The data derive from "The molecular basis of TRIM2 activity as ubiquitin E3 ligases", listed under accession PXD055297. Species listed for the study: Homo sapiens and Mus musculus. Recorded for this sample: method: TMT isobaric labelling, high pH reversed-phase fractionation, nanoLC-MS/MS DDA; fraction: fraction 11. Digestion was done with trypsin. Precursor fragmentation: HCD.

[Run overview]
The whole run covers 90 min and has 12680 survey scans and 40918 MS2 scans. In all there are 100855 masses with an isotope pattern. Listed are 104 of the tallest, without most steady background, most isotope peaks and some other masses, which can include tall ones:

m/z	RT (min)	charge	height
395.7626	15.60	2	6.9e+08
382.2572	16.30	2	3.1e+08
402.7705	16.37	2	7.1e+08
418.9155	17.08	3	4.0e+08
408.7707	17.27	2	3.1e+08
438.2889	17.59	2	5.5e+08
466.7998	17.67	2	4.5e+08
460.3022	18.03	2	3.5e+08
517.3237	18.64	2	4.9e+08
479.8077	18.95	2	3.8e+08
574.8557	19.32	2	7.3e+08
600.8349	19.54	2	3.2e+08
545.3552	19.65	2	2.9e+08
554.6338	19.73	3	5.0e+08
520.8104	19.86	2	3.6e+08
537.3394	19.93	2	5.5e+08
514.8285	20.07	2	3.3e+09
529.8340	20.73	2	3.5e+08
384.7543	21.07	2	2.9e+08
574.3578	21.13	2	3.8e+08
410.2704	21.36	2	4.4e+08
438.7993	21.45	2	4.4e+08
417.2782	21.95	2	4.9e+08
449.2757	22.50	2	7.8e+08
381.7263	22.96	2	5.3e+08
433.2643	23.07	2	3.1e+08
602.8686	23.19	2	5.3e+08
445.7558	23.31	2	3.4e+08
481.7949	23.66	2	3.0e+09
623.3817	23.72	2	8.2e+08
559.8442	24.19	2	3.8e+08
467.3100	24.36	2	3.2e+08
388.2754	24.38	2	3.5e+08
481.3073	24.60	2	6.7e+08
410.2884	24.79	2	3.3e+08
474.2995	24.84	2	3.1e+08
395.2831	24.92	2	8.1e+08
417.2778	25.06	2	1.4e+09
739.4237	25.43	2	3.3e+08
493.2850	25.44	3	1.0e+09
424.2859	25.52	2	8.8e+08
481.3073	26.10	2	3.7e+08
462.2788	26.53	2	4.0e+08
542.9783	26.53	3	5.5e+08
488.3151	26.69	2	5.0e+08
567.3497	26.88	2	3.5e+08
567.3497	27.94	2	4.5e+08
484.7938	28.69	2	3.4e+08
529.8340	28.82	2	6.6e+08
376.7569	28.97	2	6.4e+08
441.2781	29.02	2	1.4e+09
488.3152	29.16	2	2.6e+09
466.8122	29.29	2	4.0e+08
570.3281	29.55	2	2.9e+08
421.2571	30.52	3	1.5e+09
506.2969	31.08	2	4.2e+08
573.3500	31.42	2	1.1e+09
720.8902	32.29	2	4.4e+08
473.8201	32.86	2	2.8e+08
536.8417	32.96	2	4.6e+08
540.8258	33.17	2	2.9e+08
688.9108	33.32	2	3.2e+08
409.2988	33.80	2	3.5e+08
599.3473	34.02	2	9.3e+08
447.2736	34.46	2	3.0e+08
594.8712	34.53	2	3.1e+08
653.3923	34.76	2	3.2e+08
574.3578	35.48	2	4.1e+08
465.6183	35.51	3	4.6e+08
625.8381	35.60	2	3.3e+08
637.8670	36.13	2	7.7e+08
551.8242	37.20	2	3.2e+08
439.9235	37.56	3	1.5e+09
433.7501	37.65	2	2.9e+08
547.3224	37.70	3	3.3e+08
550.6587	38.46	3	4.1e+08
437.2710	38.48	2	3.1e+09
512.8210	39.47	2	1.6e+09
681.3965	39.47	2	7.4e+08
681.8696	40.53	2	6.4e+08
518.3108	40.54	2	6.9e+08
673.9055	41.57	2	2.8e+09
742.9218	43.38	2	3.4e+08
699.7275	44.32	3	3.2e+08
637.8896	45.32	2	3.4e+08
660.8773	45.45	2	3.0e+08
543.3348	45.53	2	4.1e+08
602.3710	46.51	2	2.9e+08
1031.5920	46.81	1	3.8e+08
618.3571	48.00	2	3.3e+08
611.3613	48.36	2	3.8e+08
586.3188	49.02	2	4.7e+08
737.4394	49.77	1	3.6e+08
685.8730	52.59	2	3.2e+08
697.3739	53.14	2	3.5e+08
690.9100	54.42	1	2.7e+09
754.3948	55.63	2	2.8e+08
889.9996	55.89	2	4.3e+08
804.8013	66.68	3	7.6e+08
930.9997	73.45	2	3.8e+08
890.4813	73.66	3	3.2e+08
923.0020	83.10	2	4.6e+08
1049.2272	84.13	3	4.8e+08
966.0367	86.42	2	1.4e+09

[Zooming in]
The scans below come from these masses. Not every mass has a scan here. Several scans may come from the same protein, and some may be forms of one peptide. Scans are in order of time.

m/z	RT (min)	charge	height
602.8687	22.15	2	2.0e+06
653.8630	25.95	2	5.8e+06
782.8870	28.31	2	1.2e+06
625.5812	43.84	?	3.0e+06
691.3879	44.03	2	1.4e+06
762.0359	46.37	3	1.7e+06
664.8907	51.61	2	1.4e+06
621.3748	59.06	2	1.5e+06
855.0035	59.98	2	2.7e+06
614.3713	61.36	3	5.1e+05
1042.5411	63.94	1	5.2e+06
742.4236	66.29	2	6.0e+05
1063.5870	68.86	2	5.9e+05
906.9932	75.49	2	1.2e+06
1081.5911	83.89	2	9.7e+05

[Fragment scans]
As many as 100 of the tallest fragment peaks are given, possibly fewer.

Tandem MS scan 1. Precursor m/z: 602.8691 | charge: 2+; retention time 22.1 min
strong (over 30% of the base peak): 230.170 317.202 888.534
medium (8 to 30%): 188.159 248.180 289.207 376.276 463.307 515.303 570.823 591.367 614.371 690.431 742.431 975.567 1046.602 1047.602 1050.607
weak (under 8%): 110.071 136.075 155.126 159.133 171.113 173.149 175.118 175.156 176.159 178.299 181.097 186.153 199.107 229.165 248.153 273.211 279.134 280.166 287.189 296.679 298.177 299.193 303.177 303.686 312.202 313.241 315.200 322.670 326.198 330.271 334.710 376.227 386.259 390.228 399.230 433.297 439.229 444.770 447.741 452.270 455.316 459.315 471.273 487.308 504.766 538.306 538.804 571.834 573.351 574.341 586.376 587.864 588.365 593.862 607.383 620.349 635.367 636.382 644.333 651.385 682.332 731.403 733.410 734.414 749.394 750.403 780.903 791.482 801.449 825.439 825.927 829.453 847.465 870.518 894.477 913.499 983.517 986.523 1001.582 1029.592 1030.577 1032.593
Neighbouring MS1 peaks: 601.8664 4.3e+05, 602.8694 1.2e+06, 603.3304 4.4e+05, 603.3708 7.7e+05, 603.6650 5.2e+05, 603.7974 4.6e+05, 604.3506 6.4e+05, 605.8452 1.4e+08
Proposed peptide: [TMT6plex]-SPTVQSK[TMT6plex]
Probability correct: 99%
Source protein: Roundabout homolog 1 (Robo1, O89026)
Peak identities:
  230.170 whole tag
  280.166 internal-PTV-H2O
  289.207 a1
  298.177 internal-PTV
  317.202 b1
  376.276 y1
  386.259 a2
  444.770 y6++
  463.307 y2
  487.308 a3
  515.303 b3
  573.351 y3-H2O
  574.341 y3-NH3
  586.376 a4
  591.367 y3
  593.862 precursor-H2O++
  614.371 b4
  690.431 y4
  742.431 b5
  791.482 y5
  870.518 y6-H2O
  888.534 y6

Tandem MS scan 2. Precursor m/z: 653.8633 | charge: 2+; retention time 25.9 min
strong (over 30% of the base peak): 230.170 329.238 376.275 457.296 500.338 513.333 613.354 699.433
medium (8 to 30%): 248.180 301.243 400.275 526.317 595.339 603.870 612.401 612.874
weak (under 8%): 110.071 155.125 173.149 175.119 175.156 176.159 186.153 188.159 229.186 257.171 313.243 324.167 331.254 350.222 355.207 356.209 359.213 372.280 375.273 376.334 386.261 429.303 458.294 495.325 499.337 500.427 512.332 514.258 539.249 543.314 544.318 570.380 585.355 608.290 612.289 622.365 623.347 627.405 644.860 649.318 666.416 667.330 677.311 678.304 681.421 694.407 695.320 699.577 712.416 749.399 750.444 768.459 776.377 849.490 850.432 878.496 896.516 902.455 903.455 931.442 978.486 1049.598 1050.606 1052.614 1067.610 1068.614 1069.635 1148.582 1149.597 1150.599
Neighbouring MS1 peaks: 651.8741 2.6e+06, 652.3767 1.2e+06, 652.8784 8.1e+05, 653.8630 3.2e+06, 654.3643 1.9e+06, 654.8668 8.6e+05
Proposed peptide: [TMT6plex]-VAGC[Trioxidation]SVHK[TMT6plex]
Probability correct: 90%
Source protein: RNA-binding protein Raly (Raly, Q64012)
Peak identities:
  110.071 H immonium
  230.170 whole tag
  301.243 a1
  324.167 internal-SVH
  329.238 b1
  350.222 y4++
  372.280 a2
  376.275 y1
  400.275 b2
  429.303 a3
  457.296 b3
  495.325 y2-H2O
  513.333 y2
  608.290 b4
  612.401 y3
  644.860 precursor-H2O++
  667.330 a5
  677.311 b5-H2O
  681.421 y4-H2O
  695.320 b5
  699.433 y4
  776.377 b6-H2O
  850.432 y5
  903.455 a7
  931.442 b7
  978.486 y7

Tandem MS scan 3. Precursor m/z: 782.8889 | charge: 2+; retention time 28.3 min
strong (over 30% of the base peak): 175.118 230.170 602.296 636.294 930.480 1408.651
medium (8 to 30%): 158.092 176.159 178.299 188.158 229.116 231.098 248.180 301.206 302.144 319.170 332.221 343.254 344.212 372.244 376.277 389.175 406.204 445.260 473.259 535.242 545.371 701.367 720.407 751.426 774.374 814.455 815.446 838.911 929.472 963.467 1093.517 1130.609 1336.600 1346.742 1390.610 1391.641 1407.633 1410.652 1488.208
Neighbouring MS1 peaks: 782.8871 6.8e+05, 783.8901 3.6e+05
Proposed peptide: [TMT6plex]-NEEVLDTESSGR
Probability correct: 99%
Source protein: Neogenin (Neo1, P97798)
Peak identities:
  158.092 y1-NH3
  175.118 y1
  229.116 internal-EV
  230.170 whole tag
  231.098 internal-TE
  302.144 y3-NH3
  319.170 y3
  344.212 b1
  389.175 y4-NH3
  406.204 y4
  445.260 a2
  473.259 b2
  535.242 y5
  602.296 b3
  636.294 y6
  701.367 b4
  774.374 precursor-NH3++
  814.455 b5
  929.472 b6
  963.467 y9

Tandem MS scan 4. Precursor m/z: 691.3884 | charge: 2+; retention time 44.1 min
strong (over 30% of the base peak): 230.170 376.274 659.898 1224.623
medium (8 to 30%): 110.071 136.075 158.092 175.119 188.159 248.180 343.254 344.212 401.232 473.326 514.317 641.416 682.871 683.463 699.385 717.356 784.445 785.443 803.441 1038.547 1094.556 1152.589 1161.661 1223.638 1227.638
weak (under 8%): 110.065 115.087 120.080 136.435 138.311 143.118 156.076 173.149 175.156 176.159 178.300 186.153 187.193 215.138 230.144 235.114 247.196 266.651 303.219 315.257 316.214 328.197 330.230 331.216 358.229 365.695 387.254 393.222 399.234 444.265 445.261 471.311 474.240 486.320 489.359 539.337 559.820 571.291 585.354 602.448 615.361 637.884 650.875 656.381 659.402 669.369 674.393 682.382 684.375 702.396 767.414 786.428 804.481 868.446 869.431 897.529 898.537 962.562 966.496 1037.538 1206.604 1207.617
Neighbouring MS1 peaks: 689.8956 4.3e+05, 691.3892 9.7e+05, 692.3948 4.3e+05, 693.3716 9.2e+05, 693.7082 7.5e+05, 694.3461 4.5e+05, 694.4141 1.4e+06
Proposed peptide: [TMT6plex]-NGLTSTYAGIR
Probability correct: 99%
Source protein: Roundabout homolog 1 (Robo1, O89026)
Peak identities:
  136.075 Y immonium
  158.092 y1-NH3
  175.119 y1
  230.170 whole tag
  316.214 a1
  328.197 y3-NH3
  344.212 b1
  399.234 y4-NH3
  401.232 b2
  486.320 a3
  514.317 b3
  615.361 b4
  682.382 precursor-H2O++
  682.871 precursor-NH3++
  684.375 b5-H2O
  702.396 b5
  785.443 b6-H2O
  803.441 b6
  868.446 y8
  966.496 b7
  1037.538 b8
  1038.547 y10
  1094.556 b9

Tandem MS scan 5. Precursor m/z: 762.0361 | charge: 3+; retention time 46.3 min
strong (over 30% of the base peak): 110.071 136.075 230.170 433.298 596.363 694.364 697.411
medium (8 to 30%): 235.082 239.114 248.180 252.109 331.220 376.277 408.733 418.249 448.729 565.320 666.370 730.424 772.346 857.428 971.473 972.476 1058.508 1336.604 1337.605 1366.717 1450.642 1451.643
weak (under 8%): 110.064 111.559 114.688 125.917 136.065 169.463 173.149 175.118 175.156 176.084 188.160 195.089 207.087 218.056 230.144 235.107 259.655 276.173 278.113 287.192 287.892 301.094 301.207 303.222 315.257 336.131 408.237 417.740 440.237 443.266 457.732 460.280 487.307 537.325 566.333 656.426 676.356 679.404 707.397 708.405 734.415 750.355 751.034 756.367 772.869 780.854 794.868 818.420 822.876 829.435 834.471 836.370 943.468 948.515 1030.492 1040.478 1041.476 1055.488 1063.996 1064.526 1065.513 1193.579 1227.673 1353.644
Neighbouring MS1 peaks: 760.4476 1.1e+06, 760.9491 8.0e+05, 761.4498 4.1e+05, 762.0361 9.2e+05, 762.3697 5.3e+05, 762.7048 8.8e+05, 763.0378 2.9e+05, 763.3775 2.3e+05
Proposed peptide: [TMT6plex]-TSFEYNSYDNHTYGK[TMT6plex]
Probability correct: 99%
Source protein: Myelin transcription factor 1-like protein (Myt1l, P97500)
Peak identities:
  110.071 H immonium
  136.075 Y immonium
  230.170 whole tag
  235.107 internal-SF
  239.114 internal-HT
  252.109 internal-NH
  278.113 internal-YN
  303.222 a1
  331.220 b1
  376.277 y1
  408.733 y5-H2O++
  417.740 y5++
  418.249 b2
  433.298 y2
  537.325 a3
  565.320 b3
  596.363 y3
  666.370 a4
  676.356 b4-H2O
  679.404 y4-H2O
  694.364 b4
  697.411 y4
  756.367 precursor-NH3+++
  829.435 a5
  834.471 y5
  836.370 b12-NH3++
  857.428 b5
  948.515 y6
  971.473 b6
  972.476 b6 M+1
  1041.476 b7-NH3
  1058.508 b7
  1336.604 b9
  1337.605 b9 M+1
  1450.642 b10
  1451.643 b10 M+1

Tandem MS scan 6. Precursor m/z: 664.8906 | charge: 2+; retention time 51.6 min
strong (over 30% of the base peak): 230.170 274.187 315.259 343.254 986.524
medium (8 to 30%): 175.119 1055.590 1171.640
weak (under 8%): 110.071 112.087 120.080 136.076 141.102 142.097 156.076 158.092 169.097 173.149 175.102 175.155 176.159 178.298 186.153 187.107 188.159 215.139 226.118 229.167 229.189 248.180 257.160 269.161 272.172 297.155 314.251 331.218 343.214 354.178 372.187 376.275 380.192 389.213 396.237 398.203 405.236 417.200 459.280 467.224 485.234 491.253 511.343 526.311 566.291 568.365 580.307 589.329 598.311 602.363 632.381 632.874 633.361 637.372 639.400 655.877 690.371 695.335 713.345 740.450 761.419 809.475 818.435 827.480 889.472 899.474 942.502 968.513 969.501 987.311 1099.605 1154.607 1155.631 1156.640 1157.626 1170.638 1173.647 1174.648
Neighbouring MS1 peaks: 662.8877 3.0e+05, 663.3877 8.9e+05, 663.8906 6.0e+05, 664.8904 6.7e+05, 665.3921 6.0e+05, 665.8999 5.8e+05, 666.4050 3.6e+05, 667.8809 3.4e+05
Proposed peptide: [TMT6plex]-IPAGATSIDVR
Probability correct: 99%
Source protein: ADAM metallopeptidase with thrombospondin type 1 motif 9 (Adamts9, E9PUN6)
Peak identities:
  112.087 R-NH3 immonium
  141.102 internal-PA-CO
  158.092 y1-NH3
  169.097 internal-PA
  175.119 y1
  226.118 internal-PAG
  230.170 whole tag
  257.160 y2-NH3
  274.187 y2
  297.155 internal-PAGA
  315.259 a1
  343.254 b1
  372.187 y3-NH3
  389.213 y3
  398.203 internal-PAGAT
  417.200 internal-TSID
  485.234 internal-PAGATS
  511.343 b3
  568.365 b4
  589.329 y5
  639.400 b5
  690.371 y6
  740.450 b6
  761.419 y7
  809.475 b7-H2O
  818.435 y8
  827.480 b7
  889.472 y9
  968.513 y10-H2O
  969.501 y10-NH3
  986.524 y10
  1055.590 b9

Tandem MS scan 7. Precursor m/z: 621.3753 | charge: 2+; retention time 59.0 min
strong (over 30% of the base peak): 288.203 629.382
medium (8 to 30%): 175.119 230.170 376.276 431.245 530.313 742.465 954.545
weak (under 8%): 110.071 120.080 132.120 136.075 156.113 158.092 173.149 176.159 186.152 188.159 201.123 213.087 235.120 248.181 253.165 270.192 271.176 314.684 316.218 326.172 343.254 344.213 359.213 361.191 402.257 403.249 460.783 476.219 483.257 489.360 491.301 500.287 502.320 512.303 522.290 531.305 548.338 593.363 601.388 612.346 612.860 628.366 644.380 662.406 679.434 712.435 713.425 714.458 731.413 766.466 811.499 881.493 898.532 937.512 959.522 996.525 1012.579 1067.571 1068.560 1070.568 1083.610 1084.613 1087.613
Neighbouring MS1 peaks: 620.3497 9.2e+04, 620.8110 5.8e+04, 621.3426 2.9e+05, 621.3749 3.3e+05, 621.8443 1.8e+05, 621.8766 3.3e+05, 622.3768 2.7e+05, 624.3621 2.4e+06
Proposed peptide: [TMT6plex]-NSVVIPDLR
Probability correct: 99%
Source protein: Roundabout homolog 1 (Robo1, O89026)
Peak identities:
  158.092 y1-NH3
  175.119 y1
  213.087 internal-PD
  230.170 whole tag
  270.192 y2-H2O
  271.176 y2-NH3
  288.203 y2
  316.218 a1
  326.172 internal-IPD
  344.213 b1
  403.249 a2
  431.245 b2
  483.257 y4-NH3
  500.287 y4
  502.320 a3
  512.303 b3-H2O
  530.313 b3
  601.388 a4
  612.860 precursor-NH3++
  629.382 b4
  712.435 y6
  742.465 b5
  811.499 y7
  898.532 y8
  937.512 b7-NH3
  954.545 b7

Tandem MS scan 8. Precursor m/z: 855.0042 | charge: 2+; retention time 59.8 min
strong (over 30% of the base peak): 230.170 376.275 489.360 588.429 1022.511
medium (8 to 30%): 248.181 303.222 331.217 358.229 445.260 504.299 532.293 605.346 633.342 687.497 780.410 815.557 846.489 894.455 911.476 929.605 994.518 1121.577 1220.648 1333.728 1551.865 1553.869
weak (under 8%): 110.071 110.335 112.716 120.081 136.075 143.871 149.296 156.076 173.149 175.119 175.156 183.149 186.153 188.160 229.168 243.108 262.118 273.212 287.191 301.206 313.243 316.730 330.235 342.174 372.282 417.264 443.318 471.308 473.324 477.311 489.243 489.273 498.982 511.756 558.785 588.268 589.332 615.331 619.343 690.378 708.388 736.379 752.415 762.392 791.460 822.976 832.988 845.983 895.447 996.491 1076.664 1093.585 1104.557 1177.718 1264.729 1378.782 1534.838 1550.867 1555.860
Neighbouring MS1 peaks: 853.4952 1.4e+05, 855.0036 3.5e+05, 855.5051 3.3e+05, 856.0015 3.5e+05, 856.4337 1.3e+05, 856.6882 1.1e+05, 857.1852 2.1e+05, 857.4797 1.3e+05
Proposed peptide: [TMT6plex]-TNSTFNQVVLK[TMT6plex]
Probability correct: 99%
Source protein: Large ribosomal subunit protein eL18 (Rpl18, P35980)
Peak identities:
  120.081 F immonium
  230.170 whole tag
  243.108 internal-NQ
  262.118 internal-FN
  303.222 a1
  331.217 b1
  376.275 y1
  417.264 a2
  445.260 b2
  489.243 internal-FNQV
  489.360 y2
  504.299 a3
  532.293 b3
  588.429 y3
  605.346 a4
  615.331 b4-H2O
  633.342 b4
  687.497 y4
  752.415 a5
  762.392 b5-H2O
  780.410 b5
  815.557 y5
  846.489 precursor-NH3++
  894.455 b6
  929.605 y6
  994.518 a7
  1022.511 b7
  1076.664 y7
  1093.585 a8
  1104.557 b8-NH3
  1121.577 b8
  1177.718 y8
  1220.648 b9
  1333.728 b10
  1378.782 y10

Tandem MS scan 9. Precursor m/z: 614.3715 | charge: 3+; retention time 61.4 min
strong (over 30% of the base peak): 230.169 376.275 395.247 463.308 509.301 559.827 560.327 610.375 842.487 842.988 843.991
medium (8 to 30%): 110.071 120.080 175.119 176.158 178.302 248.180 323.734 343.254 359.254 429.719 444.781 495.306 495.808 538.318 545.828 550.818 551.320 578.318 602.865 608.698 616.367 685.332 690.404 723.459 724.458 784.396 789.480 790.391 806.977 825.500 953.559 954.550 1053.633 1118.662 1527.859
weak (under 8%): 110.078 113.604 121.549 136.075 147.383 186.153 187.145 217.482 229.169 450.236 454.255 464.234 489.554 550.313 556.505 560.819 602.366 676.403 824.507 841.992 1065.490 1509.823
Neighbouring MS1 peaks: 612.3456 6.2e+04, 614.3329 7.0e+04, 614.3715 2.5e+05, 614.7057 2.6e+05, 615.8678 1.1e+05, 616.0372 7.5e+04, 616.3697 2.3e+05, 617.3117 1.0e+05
Proposed peptide: [TMT6plex]-K[TMT6plex]SDVETIFSK[TMT6plex]
Probability correct: 99%
Source protein: RNA-binding protein Raly (Raly, Q64012)
Peak identities:
  120.080 F immonium
  230.169 whole tag
  376.275 y1
  395.247 b3++
  444.781 b4++
  463.308 y2
  509.301 b5++
  550.818 b6-H2O++
  551.320 b6-H2O++ M+1
  559.827 b6++
  560.327 b6++ M+1
  608.698 precursor-NH3+++
  610.375 y3
  616.367 b7++
  723.459 y4
  789.480 b3
  824.507 y5

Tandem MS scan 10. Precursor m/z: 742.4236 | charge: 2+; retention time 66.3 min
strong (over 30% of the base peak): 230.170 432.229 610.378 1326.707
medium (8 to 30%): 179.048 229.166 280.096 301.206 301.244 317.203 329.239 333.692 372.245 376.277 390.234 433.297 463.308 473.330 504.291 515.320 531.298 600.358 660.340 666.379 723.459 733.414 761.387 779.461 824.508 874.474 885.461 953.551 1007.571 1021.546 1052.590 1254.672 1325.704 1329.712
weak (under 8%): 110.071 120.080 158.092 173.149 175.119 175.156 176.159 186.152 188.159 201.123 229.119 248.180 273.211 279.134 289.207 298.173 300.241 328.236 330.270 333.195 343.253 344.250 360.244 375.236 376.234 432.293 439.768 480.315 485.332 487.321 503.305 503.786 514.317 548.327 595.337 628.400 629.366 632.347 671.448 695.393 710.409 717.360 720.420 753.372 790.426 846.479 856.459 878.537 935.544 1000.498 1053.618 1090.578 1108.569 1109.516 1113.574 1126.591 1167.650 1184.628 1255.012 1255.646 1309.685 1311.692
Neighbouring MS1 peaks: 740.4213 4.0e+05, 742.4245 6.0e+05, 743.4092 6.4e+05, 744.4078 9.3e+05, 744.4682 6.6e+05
Compared with scan 9, the neutral mass is about 357.26 Da lighter. Recurring here: that scan's y1, y2, y3, y4 and y5. Moved by the same mass: that scan's b3 to 432.229 (b2 here).
Proposed peptide: [TMT6plex]-SDVETIFSK[TMT6plex]
Probability correct: 99%
Source protein: RNA-binding protein Raly (Raly, Q64012)
Peak identities:
  120.080 F immonium
  230.170 whole tag
  289.207 a1
  317.203 b1
  376.277 y1
  432.229 b2
  463.308 y2
  503.305 a3
  531.298 b3
  610.378 y3
  632.347 a4
  660.340 b4
  723.459 y4
  733.414 precursor-H2O++
  761.387 b5
  824.508 y5
  846.479 a6
  856.459 b6-H2O
  874.474 b6
  935.544 y6-H2O
  953.551 y6
  1021.546 b7
  1108.569 b8
  1167.650 y8

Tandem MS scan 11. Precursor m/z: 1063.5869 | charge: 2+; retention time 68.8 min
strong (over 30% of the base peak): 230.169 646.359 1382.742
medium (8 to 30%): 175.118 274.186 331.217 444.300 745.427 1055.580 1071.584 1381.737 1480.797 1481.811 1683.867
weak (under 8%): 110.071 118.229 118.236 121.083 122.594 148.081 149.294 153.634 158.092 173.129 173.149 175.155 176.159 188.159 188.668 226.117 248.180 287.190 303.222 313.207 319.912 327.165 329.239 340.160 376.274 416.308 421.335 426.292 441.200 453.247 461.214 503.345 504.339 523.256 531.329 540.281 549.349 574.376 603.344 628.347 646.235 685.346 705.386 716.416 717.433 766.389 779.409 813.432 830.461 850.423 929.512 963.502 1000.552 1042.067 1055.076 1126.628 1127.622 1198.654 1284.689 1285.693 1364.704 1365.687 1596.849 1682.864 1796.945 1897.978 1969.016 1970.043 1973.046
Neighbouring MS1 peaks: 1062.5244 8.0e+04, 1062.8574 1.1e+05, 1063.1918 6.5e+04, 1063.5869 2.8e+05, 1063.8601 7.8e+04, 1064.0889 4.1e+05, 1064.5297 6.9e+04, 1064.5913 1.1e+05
Proposed peptide: [TMT6plex]-TLSDVPSAAPQNLSLEVR
Probability correct: 99%
Source protein: Neogenin (Neo1, P97798)
Peak identities:
  158.092 y1-NH3
  175.118 y1
  226.117 internal-PQ
  230.169 whole tag
  274.186 y2
  303.222 a1
  327.165 internal-PSAA
  331.217 b1
  340.160 internal-PQN
  416.308 a2
  426.292 b2-H2O
  444.300 b2
  453.247 internal-PQNL
  531.329 b3
  603.344 y5
  628.347 b4-H2O
  646.359 b4
  717.433 a5
  745.427 b5
  929.512 b7
  1000.552 b8
  1055.076 precursor-NH3++
  1055.580 y9
  1071.584 b9
  1284.689 y12
  1364.704 y13-NH3
  1381.737 y13
  1480.797 y14
  1682.864 y16

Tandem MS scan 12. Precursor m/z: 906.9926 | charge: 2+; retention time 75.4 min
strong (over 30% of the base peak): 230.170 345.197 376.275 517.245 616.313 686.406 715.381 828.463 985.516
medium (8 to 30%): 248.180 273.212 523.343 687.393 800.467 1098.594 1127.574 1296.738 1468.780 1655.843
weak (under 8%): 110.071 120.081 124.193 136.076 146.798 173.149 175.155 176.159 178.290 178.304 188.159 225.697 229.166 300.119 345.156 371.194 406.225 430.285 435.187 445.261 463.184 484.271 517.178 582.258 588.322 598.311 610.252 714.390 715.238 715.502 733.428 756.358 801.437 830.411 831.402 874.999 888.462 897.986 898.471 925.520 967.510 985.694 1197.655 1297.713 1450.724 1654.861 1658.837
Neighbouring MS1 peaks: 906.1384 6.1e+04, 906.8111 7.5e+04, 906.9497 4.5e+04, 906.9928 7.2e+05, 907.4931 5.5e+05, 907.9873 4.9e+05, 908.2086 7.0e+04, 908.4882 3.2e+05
Proposed peptide: [TMT6plex]-N[Deamidated]GDVVIPSDYFK[TMT6plex]
Probability correct: 99%
Source protein: Neogenin (Neo1, P97798)
Peak identities:
  120.081 F immonium
  136.076 Y immonium
  230.170 whole tag
  300.119 internal-PSD
  345.197 b1
  371.194 internal-GDVV
  376.275 y1
  463.184 internal-PSDY
  517.245 b3
  523.343 y2
  588.322 a4
  610.252 internal-PSDYF
  616.313 b4
  686.406 y3
  715.381 b5
  800.467 a6
  801.437 y4
  828.463 b6
  888.462 y5
  897.986 precursor-H2O++
  898.471 precursor-NH3++
  925.520 b7
  967.510 y6-H2O
  985.516 y6
  1098.594 y7
  1127.574 b9
  1296.738 y9
  1468.780 y11

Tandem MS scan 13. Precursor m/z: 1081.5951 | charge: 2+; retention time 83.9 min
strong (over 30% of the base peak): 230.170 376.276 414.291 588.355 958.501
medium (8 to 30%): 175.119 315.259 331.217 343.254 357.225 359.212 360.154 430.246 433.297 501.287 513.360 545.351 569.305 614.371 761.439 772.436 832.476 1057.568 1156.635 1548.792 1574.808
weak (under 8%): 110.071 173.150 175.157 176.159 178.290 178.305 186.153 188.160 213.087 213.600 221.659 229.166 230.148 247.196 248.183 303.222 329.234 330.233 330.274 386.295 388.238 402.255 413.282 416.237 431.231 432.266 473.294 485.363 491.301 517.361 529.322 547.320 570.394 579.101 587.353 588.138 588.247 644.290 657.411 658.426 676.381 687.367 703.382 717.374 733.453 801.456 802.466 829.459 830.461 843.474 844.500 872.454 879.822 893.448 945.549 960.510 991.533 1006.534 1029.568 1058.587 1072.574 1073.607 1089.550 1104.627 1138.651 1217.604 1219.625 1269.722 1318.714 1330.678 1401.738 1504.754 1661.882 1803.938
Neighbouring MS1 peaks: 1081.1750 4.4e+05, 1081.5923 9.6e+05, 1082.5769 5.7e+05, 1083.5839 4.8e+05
Proposed peptide: [TMT6plex]-EAALFALQENGLEATTVR
Probability correct: 90%
Source protein: ATPase family gene 2 protein homolog B (Afg2b, A0A7N9VSG0)
Peak identities:
  175.119 y1
  230.170 whole tag
  331.217 a1
  357.225 y3-H2O
  359.212 b1
  402.255 a2
  430.246 b2
  473.294 a3
  501.287 b3
  547.320 y5
  614.371 b4
  761.439 b5
  832.476 b6
  945.549 b7
  960.510 y9
  1072.574 precursor-H2O++
  1073.607 b8
  1089.550 y10
  1217.604 y11
  1330.678 y12
  1401.738 y13
  1548.792 y14
  1661.882 y15
  1803.938 y17

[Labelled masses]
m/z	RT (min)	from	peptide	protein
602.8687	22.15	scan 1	[TMT6plex]-SPTVQSK[TMT6plex]	Robo1
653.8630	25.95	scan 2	[TMT6plex]-VAGC[Trioxidation]SVHK[TMT6plex]	Raly
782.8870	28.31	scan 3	[TMT6plex]-NEEVLDTESSGR	Neo1
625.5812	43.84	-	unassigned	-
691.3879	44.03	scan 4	[TMT6plex]-NGLTSTYAGIR	Robo1
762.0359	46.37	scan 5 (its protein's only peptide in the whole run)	[TMT6plex]-TSFEYNSYDNHTYGK[TMT6plex]	Myt1l (rests on one peptide)
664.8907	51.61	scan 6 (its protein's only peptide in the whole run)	[TMT6plex]-IPAGATSIDVR	Adamts9 (rests on one peptide)
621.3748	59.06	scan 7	[TMT6plex]-NSVVIPDLR	Robo1
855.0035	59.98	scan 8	[TMT6plex]-TNSTFNQVVLK[TMT6plex]	Rpl18
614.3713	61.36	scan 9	[TMT6plex]-K[TMT6plex]SDVETIFSK[TMT6plex]	Raly
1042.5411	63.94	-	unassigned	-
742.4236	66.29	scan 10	[TMT6plex]-SDVETIFSK[TMT6plex]	Raly
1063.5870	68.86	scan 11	[TMT6plex]-TLSDVPSAAPQNLSLEVR	Neo1
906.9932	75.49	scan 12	[TMT6plex]-N[Deamidated]GDVVIPSDYFK[TMT6plex]	Neo1
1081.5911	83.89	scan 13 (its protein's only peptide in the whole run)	[TMT6plex]-EAALFALQENGLEATTVR	Afg2b (rests on one peptide)

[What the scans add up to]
- Scans 1, 4 and 7: 3 peptides of Roundabout homolog 1 (Robo1, O89026). These scans cover residues 695-703, 887-897 and 1453-1459 of its 1612 residues.
- Scans 2, 9 and 10: 3 peptides of RNA-binding protein Raly (Raly, Q64012). These scans cover residues 35-44 and 48-55 of its 312 residues.
- Scans 3, 11 and 12: 3 peptides of Neogenin (Neo1, P97798). These scans cover residues 296-307, 388-399 and 659-676 of its 1492 residues.